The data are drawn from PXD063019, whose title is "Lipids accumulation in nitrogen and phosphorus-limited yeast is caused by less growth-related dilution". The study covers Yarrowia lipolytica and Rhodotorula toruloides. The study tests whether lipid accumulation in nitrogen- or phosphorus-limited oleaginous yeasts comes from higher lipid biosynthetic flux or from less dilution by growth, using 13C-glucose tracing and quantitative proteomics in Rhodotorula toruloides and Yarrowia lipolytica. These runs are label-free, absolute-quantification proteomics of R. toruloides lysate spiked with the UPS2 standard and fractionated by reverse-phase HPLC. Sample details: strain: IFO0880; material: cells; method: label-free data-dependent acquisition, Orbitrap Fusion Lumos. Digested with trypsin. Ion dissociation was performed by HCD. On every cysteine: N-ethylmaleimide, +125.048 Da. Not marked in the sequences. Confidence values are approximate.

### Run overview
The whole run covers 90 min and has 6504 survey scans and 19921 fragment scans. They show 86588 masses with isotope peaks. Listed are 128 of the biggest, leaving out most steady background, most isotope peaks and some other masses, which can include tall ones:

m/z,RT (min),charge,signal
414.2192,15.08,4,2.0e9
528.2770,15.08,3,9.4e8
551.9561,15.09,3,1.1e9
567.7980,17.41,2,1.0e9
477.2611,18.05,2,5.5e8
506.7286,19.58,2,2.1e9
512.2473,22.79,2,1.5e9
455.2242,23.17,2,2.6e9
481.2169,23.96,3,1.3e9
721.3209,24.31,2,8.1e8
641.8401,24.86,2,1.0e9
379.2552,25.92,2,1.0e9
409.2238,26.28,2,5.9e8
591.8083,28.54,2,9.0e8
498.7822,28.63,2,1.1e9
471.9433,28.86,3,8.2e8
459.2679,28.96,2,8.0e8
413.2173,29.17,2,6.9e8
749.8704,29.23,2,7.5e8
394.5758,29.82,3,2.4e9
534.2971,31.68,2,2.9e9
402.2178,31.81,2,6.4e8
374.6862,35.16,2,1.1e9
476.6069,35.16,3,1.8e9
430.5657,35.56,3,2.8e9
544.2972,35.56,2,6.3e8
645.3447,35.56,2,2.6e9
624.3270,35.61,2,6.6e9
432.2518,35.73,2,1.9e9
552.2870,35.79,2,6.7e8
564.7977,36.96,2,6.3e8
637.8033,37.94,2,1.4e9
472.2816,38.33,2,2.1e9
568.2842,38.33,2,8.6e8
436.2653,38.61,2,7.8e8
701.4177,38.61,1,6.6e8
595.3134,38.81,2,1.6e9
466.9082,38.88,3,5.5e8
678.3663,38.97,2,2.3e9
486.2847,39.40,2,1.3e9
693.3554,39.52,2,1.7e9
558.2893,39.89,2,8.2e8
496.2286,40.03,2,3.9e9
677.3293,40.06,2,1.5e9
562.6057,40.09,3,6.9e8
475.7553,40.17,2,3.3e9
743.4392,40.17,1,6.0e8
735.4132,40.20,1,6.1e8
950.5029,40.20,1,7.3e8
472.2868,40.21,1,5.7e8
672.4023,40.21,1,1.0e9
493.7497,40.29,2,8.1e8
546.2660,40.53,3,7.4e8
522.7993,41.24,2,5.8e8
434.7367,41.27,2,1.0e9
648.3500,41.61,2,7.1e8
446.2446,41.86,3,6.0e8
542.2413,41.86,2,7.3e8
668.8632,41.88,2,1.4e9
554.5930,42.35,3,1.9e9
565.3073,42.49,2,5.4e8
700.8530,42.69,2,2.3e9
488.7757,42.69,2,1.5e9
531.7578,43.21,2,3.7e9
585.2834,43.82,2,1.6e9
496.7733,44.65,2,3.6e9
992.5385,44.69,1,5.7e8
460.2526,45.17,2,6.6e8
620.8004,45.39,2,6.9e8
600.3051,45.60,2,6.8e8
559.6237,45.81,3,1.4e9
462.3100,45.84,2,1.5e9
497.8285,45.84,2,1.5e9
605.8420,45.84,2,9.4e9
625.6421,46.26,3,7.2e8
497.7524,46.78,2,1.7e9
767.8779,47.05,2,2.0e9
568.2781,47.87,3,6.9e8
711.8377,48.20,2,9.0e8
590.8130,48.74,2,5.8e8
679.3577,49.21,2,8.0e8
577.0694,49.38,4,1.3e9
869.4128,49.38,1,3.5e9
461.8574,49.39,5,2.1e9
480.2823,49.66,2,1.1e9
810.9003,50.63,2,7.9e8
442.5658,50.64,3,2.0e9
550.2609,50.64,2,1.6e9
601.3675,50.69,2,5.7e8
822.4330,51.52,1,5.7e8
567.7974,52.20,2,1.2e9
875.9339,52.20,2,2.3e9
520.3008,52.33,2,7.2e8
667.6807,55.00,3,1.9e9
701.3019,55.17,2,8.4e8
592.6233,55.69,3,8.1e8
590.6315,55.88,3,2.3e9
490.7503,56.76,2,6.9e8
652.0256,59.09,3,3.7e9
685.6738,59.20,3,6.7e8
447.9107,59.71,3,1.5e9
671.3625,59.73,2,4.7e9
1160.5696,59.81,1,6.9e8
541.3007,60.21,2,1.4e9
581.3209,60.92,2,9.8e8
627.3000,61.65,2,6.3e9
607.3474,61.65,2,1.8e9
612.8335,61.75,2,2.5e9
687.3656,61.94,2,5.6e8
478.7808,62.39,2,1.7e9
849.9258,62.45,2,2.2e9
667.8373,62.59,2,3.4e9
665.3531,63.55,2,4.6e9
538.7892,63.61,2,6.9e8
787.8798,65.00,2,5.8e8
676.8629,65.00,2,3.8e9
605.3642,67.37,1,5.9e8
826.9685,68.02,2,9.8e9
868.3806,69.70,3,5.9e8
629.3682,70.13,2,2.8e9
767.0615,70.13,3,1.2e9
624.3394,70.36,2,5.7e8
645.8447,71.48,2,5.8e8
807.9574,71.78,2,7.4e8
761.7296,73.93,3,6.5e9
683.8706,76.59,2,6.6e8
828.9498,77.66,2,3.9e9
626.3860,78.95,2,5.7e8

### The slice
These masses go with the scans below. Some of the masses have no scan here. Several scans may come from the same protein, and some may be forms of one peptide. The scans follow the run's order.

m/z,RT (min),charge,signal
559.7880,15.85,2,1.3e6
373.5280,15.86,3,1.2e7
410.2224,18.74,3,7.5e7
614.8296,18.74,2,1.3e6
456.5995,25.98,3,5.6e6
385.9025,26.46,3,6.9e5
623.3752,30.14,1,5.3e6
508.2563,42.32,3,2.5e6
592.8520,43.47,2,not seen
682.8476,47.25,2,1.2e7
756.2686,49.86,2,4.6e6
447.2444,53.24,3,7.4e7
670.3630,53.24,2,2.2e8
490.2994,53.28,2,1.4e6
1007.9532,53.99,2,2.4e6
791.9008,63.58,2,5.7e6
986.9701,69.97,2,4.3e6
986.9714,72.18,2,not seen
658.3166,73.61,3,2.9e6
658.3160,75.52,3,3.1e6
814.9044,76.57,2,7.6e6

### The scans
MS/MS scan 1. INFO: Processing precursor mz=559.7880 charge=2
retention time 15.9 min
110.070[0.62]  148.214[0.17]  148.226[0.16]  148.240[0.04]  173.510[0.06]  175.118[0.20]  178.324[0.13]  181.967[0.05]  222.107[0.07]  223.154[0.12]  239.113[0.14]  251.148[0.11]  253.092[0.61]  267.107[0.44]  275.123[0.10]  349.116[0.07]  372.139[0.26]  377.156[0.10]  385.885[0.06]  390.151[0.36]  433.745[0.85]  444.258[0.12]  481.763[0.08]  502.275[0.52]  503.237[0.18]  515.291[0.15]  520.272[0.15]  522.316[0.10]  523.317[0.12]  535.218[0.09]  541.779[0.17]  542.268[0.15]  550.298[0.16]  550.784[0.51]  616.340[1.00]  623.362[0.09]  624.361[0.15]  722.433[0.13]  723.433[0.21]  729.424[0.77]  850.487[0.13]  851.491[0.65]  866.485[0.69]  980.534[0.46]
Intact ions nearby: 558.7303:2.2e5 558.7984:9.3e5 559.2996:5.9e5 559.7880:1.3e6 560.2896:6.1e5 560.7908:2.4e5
Leading candidate: DHHITAPATR (secure)
Protein: DNA-directed DNA polymerase (RHTO0S_01e10374g, A0A061AEH1)
Assignments: 616.340 (y6+); 433.745 (y8++); 729.424 (y7+); 866.485 (y8+); 110.070 (imm H); 253.092 (b2+); 502.275 (y9++); 550.784 (prec-H2O++); 390.151 (b3+); 372.139 (b3-H2O+); 175.118 (y1+); 503.237 (b4+); 515.291 (y5+); 444.258 (y4+); 223.154 (HI-CO internal); 251.148 (HI internal); 275.123 (HH internal)
Probable co-eluting peptide: HEQVTPIHR, 2+, precursor 558.80. Ions: 267.107 (b2+); 522.316 (y4+); 623.362 (y5+); 722.433 (y6+); 850.487 (y7+)

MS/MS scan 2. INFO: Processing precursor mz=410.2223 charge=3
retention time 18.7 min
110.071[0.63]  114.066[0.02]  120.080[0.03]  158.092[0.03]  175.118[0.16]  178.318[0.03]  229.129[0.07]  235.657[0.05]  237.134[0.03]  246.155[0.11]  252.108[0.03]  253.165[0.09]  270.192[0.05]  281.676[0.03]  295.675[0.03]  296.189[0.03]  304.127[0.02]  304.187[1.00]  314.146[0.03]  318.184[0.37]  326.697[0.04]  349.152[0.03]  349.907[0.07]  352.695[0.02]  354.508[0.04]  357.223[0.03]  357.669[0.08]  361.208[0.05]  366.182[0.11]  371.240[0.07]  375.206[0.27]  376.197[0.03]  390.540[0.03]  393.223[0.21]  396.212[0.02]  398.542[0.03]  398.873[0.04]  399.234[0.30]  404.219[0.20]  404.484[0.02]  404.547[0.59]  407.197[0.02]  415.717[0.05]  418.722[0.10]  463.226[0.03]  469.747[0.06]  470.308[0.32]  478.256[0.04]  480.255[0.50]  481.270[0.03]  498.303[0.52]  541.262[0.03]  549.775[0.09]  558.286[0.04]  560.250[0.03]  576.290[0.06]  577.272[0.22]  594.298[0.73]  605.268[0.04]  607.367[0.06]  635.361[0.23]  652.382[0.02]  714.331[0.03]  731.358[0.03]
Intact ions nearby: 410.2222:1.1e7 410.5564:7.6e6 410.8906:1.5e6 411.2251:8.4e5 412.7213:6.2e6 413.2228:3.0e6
Leading candidate: IREVHNSFAR (secure)
Protein: Ubiquitin carboxyl-terminal hydrolase (RHTO0S_10e05996g, A0A061B5S5)
Assignments: 594.298 (y5+); 110.071 (imm H); 404.547 (prec-NH3+++); 498.303 (b4+); 480.255 (y4+); 318.184 (b5++); 470.308 (a4+); 399.234 (b3+); 375.206 (b6++); 635.361 (b5+); 577.272 (y5-NH3+); 393.223 (y3+); 404.219 (prec-H2O+++); 175.118 (y1+); 366.182 (y6++); 246.155 (y2+); 418.722 (b7++); 549.775 (y9-NH3++); 253.165 (b2-NH3+); 357.669 (y6-NH3++); 229.129 (y2-NH3+); 371.240 (a3+); 607.367 (a5+); 576.290 (y5-H2O+); 415.717 (y7++); 270.192 (b2+); 558.286 (y9++); 376.197 (y3-NH3+); 349.152 (NSF internal); 158.092 (y1-NH3+); 120.080 (imm F); 714.331 (y6-NH3+); 731.358 (y6+); 252.108 (HN internal); 237.134 (VH internal); 463.226 (y4-NH3+)

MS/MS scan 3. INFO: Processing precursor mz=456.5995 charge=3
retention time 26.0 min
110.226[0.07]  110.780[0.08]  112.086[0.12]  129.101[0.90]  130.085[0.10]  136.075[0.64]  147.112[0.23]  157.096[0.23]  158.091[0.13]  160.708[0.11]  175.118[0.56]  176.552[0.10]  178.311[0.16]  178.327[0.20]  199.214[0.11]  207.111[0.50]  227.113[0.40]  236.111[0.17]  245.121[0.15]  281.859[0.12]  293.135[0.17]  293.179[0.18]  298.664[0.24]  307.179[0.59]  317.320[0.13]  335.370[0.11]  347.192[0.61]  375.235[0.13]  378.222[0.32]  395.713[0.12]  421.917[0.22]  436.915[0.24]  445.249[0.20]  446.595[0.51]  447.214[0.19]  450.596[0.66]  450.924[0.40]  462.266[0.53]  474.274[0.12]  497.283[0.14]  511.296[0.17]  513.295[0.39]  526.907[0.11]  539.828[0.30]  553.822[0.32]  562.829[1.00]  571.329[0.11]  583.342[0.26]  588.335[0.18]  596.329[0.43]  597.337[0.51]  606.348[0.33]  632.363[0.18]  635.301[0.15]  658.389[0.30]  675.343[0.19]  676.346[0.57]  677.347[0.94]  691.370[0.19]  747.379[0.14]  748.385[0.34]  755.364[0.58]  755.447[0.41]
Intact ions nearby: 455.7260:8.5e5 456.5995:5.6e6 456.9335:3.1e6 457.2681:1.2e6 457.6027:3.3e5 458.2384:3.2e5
Leading candidate: SRVNRPPVSLSR (secure)
Protein: 60S ribosomal protein l18 (Rt10032_c12g4689, A0A511KJW4)
Assignments: 562.829 (y10++); 450.596 (prec-H2O+++); 347.192 (b6-NH3++); 307.179 (b5++); 175.118 (y1+); 462.266 (y4+); 597.337 (b11++); 596.329 (b5-NH3+); 755.447 (y7+); 227.113 (b2-NH3+); 450.924 (prec-NH3+++); 513.295 (y9++); 378.222 (y7++); 553.822 (b10++); 658.389 (y6+); 298.664 (b5-NH3++); 588.335 (b11-H2O++); 632.363 (y11-NH3++); 245.121 (y2-NH3+); 497.283 (b9++); 158.091 (y1-NH3+); 375.235 (y3+); 395.713 (b7-NH3++); 112.086 (imm R-NH3)

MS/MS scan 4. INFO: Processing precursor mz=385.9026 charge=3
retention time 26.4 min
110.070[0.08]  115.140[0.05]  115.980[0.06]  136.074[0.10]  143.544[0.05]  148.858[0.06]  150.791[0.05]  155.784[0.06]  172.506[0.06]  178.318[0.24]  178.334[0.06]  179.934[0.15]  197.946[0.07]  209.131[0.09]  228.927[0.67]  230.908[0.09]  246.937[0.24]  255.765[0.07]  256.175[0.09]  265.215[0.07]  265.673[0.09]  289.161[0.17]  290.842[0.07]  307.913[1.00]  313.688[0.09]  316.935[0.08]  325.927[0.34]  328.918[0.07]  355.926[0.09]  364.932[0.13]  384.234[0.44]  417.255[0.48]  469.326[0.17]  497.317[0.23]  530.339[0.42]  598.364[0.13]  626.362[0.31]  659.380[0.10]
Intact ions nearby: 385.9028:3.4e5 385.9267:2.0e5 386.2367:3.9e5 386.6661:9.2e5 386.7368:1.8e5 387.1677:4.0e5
Leading candidate: RVQLELGGRK (secure)
Protein: FGENESH: predicted gene_1.535 protein (FGENESH: predicted gene_1.535, A0A0K3C4U7)
Assignments: 417.255 (y4+); 384.234 (b3+); 530.339 (y5+); 626.362 (b5+); 497.317 (b4+); 469.326 (a4+); 598.364 (a5+); 659.380 (y6+); 209.131 (y4++); 256.175 (b2+); 265.673 (y5++)

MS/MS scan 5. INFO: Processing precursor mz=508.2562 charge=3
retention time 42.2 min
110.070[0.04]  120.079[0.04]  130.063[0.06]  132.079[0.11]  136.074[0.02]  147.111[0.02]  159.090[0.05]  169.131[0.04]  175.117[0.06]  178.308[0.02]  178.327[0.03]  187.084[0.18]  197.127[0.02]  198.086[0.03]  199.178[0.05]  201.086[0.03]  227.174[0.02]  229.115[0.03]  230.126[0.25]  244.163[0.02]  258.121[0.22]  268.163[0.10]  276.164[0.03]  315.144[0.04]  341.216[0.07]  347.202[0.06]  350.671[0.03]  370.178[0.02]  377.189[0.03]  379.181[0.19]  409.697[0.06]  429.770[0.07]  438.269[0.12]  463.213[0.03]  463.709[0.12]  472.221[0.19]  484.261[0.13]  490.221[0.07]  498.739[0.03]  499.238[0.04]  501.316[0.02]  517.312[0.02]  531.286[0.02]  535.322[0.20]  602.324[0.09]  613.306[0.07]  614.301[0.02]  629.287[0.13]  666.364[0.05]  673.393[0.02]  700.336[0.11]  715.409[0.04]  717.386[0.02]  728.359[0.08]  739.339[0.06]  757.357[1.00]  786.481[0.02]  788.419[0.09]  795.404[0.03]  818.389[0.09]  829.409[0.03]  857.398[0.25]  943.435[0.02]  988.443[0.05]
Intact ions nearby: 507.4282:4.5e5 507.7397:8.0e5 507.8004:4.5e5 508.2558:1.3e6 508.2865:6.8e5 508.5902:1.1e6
Leading candidate: EREVDVEMPPPPK (secure)
Protein: Afadin-and alpha-actinin-Binding-domain containing protein (AAT19DRAFT_12212, A0A2T0AFN2)
Assignments: 857.398 (b7+); 535.322 (y5+); 629.287 (b5+); 438.269 (y4+); 268.163 (y5++); 728.359 (b6+); 341.216 (y3+); 666.364 (y6+); 988.443 (b8+); 315.144 (b5++); 795.404 (y7+); 147.111 (y1+); 244.163 (y2+)

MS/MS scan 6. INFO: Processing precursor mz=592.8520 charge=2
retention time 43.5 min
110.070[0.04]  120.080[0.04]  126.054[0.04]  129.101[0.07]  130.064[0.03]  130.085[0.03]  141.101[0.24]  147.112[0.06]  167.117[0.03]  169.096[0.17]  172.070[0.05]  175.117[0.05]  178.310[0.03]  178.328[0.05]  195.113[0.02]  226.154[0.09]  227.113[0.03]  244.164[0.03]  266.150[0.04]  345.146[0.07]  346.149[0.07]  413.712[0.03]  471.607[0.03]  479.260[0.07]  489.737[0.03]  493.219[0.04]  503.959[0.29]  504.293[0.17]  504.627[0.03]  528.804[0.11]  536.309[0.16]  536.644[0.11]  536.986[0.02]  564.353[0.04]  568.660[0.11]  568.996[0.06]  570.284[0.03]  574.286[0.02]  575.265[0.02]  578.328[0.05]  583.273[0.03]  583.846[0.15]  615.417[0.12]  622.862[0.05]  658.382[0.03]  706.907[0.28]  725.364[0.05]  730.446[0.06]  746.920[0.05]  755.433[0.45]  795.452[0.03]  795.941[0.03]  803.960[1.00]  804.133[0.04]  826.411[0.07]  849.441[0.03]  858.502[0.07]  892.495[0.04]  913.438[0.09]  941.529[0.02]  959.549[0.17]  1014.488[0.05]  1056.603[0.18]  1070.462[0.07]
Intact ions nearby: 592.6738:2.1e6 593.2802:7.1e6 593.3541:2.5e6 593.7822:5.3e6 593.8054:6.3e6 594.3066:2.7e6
Leading candidate: KPTGAN(+0.98)TLLLR (secure)
Protein: 60S ribosomal protein l18 (Rt10032_c12g4689, A0A511KJW4)
Assignments: 1056.603 (y10+); 959.549 (y9+); 583.846 (prec-H2O++); 615.417 (y5+); 528.804 (y10++); 226.154 (b2+); 858.502 (y8+); 730.446 (y6+); 175.117 (y1+); 570.284 (b6+)

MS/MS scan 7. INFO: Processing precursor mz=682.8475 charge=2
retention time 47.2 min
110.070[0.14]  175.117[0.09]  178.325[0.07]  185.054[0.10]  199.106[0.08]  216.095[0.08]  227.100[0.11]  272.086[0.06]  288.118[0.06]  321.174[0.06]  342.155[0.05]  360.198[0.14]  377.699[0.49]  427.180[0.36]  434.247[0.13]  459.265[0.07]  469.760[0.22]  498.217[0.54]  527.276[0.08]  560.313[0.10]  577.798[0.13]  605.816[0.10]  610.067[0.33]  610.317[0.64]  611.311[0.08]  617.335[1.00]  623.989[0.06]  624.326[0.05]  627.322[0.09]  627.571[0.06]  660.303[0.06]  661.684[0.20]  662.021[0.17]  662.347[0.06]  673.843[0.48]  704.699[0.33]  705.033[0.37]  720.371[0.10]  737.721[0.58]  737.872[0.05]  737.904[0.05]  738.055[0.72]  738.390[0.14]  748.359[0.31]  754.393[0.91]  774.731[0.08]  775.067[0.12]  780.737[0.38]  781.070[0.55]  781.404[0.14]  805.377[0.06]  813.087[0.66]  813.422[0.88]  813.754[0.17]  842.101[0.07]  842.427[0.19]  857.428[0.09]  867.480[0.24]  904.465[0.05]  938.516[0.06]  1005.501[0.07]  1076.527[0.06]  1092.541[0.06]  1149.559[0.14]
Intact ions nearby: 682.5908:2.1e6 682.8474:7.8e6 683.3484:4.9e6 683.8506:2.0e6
Leading candidate: (-17.03)-QVTDALHGTVAGGR (secure)
Protein: FGENESH: predicted gene_1.535 protein (FGENESH: predicted gene_1.535, A0A0K3C4U7)
Assignments: 617.335 (y7+); 754.393 (y8+); 498.217 (b5+); 377.699 (y8++); 673.843 (prec-H2O++); 427.180 (b4+); 748.359 (b7+); 867.480 (y9+); 469.760 (y10++); 360.198 (y4+); 110.070 (imm H); 434.247 (y9++); 577.798 (y12++); 560.313 (y6+); 627.322 (y13++); 175.117 (y1+); 527.276 (y11++); 459.265 (y5+); 1005.501 (b10+); 1076.527 (b11+); 805.377 (b8+); 288.118 (TDA internal); 938.516 (y10+)

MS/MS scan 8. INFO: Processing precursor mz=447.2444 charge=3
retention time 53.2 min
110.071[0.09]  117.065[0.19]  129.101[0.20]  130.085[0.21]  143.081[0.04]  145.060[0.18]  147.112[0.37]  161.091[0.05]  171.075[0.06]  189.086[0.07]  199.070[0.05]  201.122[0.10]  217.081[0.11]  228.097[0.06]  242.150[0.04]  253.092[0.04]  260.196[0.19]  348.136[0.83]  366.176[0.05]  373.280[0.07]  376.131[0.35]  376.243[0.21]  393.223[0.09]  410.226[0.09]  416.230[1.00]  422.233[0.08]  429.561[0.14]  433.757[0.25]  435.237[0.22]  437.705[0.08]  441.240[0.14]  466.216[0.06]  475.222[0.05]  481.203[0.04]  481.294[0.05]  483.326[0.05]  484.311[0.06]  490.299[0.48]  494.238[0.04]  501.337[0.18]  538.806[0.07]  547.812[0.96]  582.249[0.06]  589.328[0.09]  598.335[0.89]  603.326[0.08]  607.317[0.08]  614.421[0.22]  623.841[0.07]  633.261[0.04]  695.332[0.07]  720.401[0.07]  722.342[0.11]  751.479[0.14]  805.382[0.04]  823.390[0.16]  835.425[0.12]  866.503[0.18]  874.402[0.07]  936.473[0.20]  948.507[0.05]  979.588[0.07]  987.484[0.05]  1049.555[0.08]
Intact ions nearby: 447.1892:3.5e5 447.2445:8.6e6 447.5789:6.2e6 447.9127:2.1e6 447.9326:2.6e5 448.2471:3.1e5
Leading candidate: GSTDLDHIQIIK (secure)
Protein: CCT-beta (AAT19DRAFT_8410, A0A2T0AH70)
Assignments: 547.812 (y9++); 598.335 (y10++); 490.299 (y8++); 147.112 (y1+); 433.757 (y7++); 614.421 (y5+); 376.243 (y6++); 130.085 (y1-NH3+); 129.101 (y1-H2O+); 117.065 (a2+); 260.196 (y2+); 501.337 (y4+); 866.503 (y7+); 145.060 (b2+); 441.240 (prec-H2O+++); 751.479 (y6+); 217.081 (TD internal); 110.071 (imm H); 589.328 (y10-H2O++); 373.280 (y3+); 979.588 (y8+); 189.086 (ST internal); 538.806 (y9-H2O++); 171.075 (ST-H2O internal); 484.311 (y4-NH3+); 228.097 (b3-H2O+); 199.070 (TD-H2O internal); 366.176 (LDH internal); 481.294 (y8-H2O++); 161.091 (ST-CO internal); 475.222 (b9-H2O++); 483.326 (y4-H2O+); 253.092 (DH internal); 481.203 (DLDH internal); 242.150 (IQ internal)

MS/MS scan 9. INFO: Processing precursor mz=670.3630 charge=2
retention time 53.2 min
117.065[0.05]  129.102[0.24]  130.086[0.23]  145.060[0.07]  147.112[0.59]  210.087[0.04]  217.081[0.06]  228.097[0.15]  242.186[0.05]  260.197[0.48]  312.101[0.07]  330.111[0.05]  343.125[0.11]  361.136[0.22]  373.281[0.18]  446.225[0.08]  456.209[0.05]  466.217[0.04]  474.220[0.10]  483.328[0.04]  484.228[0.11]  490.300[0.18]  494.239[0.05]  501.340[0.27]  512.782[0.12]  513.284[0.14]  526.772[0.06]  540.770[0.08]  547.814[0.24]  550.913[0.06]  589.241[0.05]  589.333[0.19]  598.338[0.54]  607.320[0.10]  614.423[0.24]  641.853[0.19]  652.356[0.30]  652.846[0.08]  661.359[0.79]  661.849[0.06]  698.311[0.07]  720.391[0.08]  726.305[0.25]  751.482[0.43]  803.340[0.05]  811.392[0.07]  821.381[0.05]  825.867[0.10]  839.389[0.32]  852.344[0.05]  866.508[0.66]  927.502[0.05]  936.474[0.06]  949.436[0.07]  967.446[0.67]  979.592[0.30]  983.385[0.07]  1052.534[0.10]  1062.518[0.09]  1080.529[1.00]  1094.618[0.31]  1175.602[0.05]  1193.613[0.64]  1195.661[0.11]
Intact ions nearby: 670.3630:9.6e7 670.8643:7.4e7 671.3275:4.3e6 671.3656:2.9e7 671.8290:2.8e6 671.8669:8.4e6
Same neutral mass as scan 8, in a different charge state and at about the same time. The peaks in common include scan 8's y4+, y5+, y6+, y7+, y8+, y8++, y9++ and y10++.
Leading candidate: GSTDLDHIQIIK (secure)
Protein: CCT-beta (AAT19DRAFT_8410, A0A2T0AH70)
Assignments: 1080.529 (b10+); 661.359 (prec-H2O++); 967.446 (b9+); 866.508 (y7+); 1193.613 (b11+); 147.112 (y1+); 598.338 (y10++); 260.197 (y2+); 751.482 (y6+); 839.389 (b8+); 1094.618 (y9+); 979.592 (y8+); 501.340 (y4+); 726.305 (b7+); 129.102 (y1-H2O+); 547.814 (y9++); 614.423 (y5+); 130.086 (y1-NH3+); 361.136 (b4+); 589.333 (y10-H2O++); 641.853 (y11++); 490.300 (y8++); 373.281 (y3+); 228.097 (b3-H2O+); 1195.661 (y10+); 484.228 (b9++); 343.125 (b4-H2O+); 1052.534 (a10+); 474.220 (b5+); 1062.518 (b10-H2O+); 446.225 (a5+); 540.770 (b10++); 811.392 (a8+); 698.311 (a7+); 145.060 (b2+); 949.436 (b9-H2O+); 661.849 (prec-NH3++); 217.081 (TD internal); 821.381 (b8-H2O+); 117.065 (a2+); 589.241 (b6+); 242.186 (y2-H2O+); 456.209 (b5-H2O+); 1175.602 (b11-H2O+); 483.328 (y4-H2O+)

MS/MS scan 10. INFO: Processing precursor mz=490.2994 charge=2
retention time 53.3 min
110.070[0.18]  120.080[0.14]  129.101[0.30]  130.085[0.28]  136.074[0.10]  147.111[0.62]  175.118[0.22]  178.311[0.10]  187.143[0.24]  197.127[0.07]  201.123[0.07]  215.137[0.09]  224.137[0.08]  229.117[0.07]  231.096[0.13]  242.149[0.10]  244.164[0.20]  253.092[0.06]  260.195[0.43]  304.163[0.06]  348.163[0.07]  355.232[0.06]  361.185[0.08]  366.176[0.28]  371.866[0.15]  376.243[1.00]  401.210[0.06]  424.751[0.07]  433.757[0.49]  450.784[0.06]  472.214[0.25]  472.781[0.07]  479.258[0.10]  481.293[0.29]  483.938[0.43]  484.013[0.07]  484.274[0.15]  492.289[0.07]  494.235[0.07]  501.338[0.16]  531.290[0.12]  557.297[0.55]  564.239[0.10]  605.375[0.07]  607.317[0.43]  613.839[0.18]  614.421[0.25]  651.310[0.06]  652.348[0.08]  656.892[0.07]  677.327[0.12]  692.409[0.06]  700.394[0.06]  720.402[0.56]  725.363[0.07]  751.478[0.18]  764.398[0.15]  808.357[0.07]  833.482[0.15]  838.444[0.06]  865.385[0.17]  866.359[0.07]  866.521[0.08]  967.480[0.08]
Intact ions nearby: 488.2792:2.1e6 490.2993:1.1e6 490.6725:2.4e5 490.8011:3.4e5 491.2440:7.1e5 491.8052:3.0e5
Relative to scan 8, the neutral mass is about 360.13 Da lighter. The peaks in common include that scan's y1+, y2+, y4+, y5+, y6+, y6++ and y7++.
Leading candidate: LDHIQIIK (secure)
Protein: CCT-beta (AAT19DRAFT_8410, A0A2T0AH70)
Assignments: 376.243 (y6++); 147.111 (y1+); 720.402 (b6+); 433.757 (y7++); 607.317 (b5+); 260.195 (y2+); 129.101 (y1-H2O+); 481.293 (prec-H2O++); 366.176 (b3+); 130.085 (y1-NH3+); 614.421 (y5+); 110.070 (imm H); 751.478 (y6+); 501.338 (y4+); 833.482 (b7+); 242.149 (IQ internal); 479.258 (b4+); 494.235 (DHIQ internal); 424.751 (y7-H2O++); 348.163 (b3-H2O+); 201.123 (a2+); 492.289 (HIQI internal); 229.117 (b2+); 355.232 (IQI internal); 253.092 (DH internal); 304.163 (b5++); 692.409 (a6+)

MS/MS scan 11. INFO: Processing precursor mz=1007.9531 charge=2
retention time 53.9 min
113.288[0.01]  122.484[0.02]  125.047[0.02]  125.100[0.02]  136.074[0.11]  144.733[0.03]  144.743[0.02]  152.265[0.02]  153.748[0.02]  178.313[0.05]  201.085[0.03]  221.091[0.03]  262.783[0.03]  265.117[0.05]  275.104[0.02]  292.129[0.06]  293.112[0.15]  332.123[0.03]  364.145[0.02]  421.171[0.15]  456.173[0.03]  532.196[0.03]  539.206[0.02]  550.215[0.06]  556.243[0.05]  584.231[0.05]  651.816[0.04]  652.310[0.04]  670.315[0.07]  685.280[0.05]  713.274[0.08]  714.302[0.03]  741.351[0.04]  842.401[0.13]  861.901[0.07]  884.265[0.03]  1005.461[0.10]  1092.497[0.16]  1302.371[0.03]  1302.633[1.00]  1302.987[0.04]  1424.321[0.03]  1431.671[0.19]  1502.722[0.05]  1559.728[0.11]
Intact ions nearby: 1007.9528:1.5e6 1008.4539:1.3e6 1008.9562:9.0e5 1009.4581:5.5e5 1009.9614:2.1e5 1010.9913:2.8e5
Leading candidate: YEYGAEPLSYTASSSAYR (secure)
Protein: Programmed cell death protein 2, C-terminal putative domain-domain containing protein (AAT19DRAFT_9205, A0A2T0AJE9)
Assignments: 1302.633 (y12+); 1431.671 (y13+); 1092.497 (y10+); 293.112 (b2+); 421.171 (EYGA internal); 842.401 (y8+); 1559.728 (y15+); 136.074 (imm Y); 1005.461 (y9+); 713.274 (b6+); 670.315 (y6+); 861.901 (y16++); 292.129 (YGA internal); 685.280 (a6+); 1502.722 (y14+); 265.117 (a2+); 584.231 (b5+); 741.351 (y7+); 651.816 (y12++); 652.310 (y6-H2O+); 201.085 (AE internal); 456.173 (b3+); 221.091 (YG internal); 275.104 (b2-H2O+)

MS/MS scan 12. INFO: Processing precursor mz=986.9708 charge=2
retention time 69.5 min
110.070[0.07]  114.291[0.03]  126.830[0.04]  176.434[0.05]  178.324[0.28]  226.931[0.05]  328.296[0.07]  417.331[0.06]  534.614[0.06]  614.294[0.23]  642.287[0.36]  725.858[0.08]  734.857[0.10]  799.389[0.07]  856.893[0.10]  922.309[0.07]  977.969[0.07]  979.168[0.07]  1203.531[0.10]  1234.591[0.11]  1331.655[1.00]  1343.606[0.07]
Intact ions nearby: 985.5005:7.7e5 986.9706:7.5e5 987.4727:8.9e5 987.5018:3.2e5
Leading candidate: FLDEHPGGDEVLFGEVGR (probable)
Protein: RHTO0S02e04566g1_1 (FGENESH: predicted gene_8.355, A0A061AGE6)
Assignments: 1331.655 (y13+); 642.287 (b5+); 614.294 (a5+); 1234.591 (y12+); 856.893 (y16++); 734.857 (y14++); 725.858 (y14-H2O++); 977.969 (prec-H2O++); 110.070 (imm H); 799.389 (y15++)

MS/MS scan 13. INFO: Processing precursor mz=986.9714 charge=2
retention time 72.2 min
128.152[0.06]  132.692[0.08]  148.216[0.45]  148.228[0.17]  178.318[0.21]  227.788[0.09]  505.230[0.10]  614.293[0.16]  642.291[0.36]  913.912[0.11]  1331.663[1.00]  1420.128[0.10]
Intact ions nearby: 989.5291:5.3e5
Leading candidate: FLDEHPGGDEVLFGEVGR (uncertain)
Protein: RHTO0S02e04566g1_1 (FGENESH: predicted gene_8.355, A0A061AGE6), if the peptide is right
Assignments: 1331.663 (y13+); 642.291 (b5+); 614.293 (a5+); 505.230 (b4+)

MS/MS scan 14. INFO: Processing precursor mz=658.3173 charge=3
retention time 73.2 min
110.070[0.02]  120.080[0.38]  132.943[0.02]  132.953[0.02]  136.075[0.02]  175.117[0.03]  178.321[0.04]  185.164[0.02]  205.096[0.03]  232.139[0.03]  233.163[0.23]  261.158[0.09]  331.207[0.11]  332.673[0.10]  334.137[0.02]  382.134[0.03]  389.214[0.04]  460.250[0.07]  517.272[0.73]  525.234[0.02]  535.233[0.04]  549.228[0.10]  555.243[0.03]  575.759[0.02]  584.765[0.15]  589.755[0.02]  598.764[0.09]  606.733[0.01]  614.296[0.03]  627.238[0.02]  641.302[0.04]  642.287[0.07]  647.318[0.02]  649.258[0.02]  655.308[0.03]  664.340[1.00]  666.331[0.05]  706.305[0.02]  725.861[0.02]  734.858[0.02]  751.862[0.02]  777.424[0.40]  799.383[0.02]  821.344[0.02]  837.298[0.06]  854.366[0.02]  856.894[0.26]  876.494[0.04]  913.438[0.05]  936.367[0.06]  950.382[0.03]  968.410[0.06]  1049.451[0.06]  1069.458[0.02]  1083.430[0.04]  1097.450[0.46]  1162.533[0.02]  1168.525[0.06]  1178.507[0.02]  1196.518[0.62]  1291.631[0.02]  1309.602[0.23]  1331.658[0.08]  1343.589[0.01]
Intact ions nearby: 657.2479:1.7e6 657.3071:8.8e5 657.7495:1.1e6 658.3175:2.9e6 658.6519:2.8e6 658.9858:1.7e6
The same neutral mass as scan 12, at another charge, but 4 min later. Recurring here: that scan's b5+, y13+, y14++, y15++ and y16++.
Leading candidate: FLDEHPGGDEVLFGEVGR (secure)
Protein: RHTO0S02e04566g1_1 (FGENESH: predicted gene_8.355, A0A061AGE6)
Assignments: 664.340 (y6+); 517.272 (y5+); 1196.518 (b11+); 1097.450 (b10+); 777.424 (y7+); 120.080 (imm F); 856.894 (y16++); 1309.602 (b12+); 233.163 (a2+); 331.207 (y3+); 332.673 (y6++); 549.228 (b10++); 261.158 (b2+); 598.764 (b11++); 1331.658 (y13+); 460.250 (y4+); 642.287 (b5+); 968.410 (b9+); 1168.525 (a11+); 913.438 (y17++); 666.331 (y13++); 389.214 (y7++); 876.494 (y8+); 232.139 (y2+); 382.134 (DEH internal); 175.117 (y1+); 205.096 (FG internal); 555.243 (PGGDEV internal); 655.308 (b12++); 1069.458 (a10+); 1178.507 (b11-H2O+); 110.070 (imm H); 589.755 (b11-H2O++); 647.318 (y6-NH3+); 799.383 (y15++); 734.858 (y14++); 725.861 (y14-H2O++); 334.137 (FGE internal)

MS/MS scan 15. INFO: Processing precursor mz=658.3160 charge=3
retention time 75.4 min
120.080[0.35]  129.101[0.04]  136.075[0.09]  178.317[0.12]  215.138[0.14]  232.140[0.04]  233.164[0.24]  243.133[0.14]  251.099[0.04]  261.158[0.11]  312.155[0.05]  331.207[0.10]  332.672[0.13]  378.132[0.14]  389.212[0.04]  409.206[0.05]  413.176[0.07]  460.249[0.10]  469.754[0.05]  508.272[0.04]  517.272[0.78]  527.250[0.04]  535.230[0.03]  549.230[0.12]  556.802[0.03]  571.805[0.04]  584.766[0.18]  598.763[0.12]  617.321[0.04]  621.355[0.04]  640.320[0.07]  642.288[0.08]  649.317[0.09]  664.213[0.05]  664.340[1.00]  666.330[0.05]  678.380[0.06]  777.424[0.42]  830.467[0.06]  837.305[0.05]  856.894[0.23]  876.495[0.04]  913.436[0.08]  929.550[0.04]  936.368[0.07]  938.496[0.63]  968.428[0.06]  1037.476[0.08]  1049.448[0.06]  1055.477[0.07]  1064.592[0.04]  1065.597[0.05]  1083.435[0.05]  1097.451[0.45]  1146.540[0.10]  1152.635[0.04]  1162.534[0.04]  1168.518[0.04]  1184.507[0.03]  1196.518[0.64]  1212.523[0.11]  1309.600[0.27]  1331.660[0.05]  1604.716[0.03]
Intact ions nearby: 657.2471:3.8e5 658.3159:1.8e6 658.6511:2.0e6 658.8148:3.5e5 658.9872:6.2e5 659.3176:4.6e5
The same neutral mass as scan 12, in a different charge state, but 6 min later. Shared peaks include that scan's b5+, y13+ and y16++.
Leading candidate: FLDEHPGGDEVLFGEVGR (secure)
Protein: RHTO0S02e04566g1_1 (FGENESH: predicted gene_8.355, A0A061AGE6)
Assignments: 664.340 (y6+); 517.272 (y5+); 1196.518 (b11+); 1097.451 (b10+); 777.424 (y7+); 120.080 (imm F); 1309.600 (b12+); 233.164 (a2+); 856.894 (y16++); 332.672 (y6++); 549.230 (b10++); 598.763 (b11++); 261.158 (b2+); 331.207 (y3+); 460.249 (y4+); 642.288 (b5+); 913.436 (y17++); 666.330 (y13++); 1331.660 (y13+); 1168.518 (a11+); 389.212 (y7++); 232.140 (y2+); 876.495 (y8+)

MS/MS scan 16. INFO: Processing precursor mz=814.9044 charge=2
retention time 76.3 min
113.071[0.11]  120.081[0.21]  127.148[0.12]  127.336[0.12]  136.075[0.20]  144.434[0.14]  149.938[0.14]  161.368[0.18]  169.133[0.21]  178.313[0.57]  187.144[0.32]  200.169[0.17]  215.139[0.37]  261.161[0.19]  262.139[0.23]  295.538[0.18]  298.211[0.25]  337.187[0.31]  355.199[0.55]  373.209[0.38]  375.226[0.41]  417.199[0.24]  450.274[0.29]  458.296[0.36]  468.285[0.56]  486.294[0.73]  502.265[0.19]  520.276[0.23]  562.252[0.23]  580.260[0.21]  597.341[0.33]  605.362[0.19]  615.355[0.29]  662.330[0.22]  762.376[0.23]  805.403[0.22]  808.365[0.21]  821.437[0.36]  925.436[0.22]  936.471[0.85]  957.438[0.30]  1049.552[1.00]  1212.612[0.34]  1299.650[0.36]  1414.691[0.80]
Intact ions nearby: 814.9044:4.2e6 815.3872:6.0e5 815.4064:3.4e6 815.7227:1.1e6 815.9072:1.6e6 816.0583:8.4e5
Leading candidate: LTDSYLDEGFILDK (secure)
Protein: CCT-beta (AAT19DRAFT_8410, A0A2T0AH70)
Assignments: 1049.552 (y9+); 936.471 (y8+); 1414.691 (y12+); 375.226 (y3+); 215.139 (b2+); 821.437 (y7+); 1299.650 (y11+); 1212.612 (y10+); 187.144 (a2+); 417.199 (b4+); 562.252 (b5-H2O+); 262.139 (y2+); 580.260 (b5+); 120.081 (imm F); 808.365 (b7+); 136.075 (imm Y); 261.161 (FI internal)

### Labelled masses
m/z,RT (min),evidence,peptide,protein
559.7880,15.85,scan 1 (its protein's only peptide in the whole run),DHHITAPATR,DNA-directed DNA polymerase (A0A061AEH1) (rests on one peptide)
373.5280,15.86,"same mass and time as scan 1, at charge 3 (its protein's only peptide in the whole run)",DHHITAPATR,DNA-directed DNA polymerase (A0A061AEH1) (rests on one peptide)
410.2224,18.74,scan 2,IREVHNSFAR,Ubiquitin carboxyl-terminal hydrolase (A0A061B5S5)
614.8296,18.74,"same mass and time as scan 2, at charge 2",IREVHNSFAR,Ubiquitin carboxyl-terminal hydrolase (A0A061B5S5)
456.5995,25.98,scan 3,SRVNRPPVSLSR,60S ribosomal protein l18 (A0A511KJW4)
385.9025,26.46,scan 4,RVQLELGGRK,FGENESH: predicted gene_1.535 protein (A0A0K3C4U7)
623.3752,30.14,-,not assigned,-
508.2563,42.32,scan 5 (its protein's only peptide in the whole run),EREVDVEMPPPPK,Afadin-and alpha-actinin-Binding-domain containing protein (A0A2T0AFN2) (rests on one peptide)
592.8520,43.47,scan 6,KPTGAN(+0.98)TLLLR,60S ribosomal protein l18 (A0A511KJW4)
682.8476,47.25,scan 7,(-17.03)-QVTDALHGTVAGGR,FGENESH: predicted gene_1.535 protein (A0A0K3C4U7)
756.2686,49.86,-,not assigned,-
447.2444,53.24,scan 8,GSTDLDHIQIIK,CCT-beta (A0A2T0AH70)
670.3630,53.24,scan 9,GSTDLDHIQIIK,CCT-beta (A0A2T0AH70)
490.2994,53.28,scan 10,LDHIQIIK,CCT-beta (A0A2T0AH70)
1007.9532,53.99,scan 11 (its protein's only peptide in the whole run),YEYGAEPLSYTASSSAYR,"Programmed cell death protein 2, C-terminal putative domain-domain containing protein (A0A2T0AJE9) (rests on one peptide)"
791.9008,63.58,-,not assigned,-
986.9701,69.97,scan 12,FLDEHPGGDEVLFGEVGR,RHTO0S02e04566g1_1 (A0A061AGE6)
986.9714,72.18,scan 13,FLDEHPGGDEVLFGEVGR (uncertain),"RHTO0S02e04566g1_1 (A0A061AGE6), if the peptide is right"
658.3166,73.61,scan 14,FLDEHPGGDEVLFGEVGR,RHTO0S02e04566g1_1 (A0A061AGE6)
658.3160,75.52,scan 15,FLDEHPGGDEVLFGEVGR,RHTO0S02e04566g1_1 (A0A061AGE6)
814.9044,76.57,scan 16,LTDSYLDEGFILDK,CCT-beta (A0A2T0AH70)

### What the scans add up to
- Scans 3 and 6: 2 peptides of 60S ribosomal protein l18 (Rt10032_c12g4689, A0A511KJW4). These scans cover residues 75-86 and 154-164 of its 208 residues.
- Scans 4 and 7: 2 peptides of FGENESH: predicted gene_1.535 protein (FGENESH: predicted gene_1.535, A0A0K3C4U7). These scans cover residues 98-107 and 158-171 of its 261 residues.
- Scans 8, 9, 10 and 16: 3 peptides of CCT-beta (AAT19DRAFT_8410, A0A2T0AH70). These scans cover residues 186-197 and 203-216 of its 525 residues.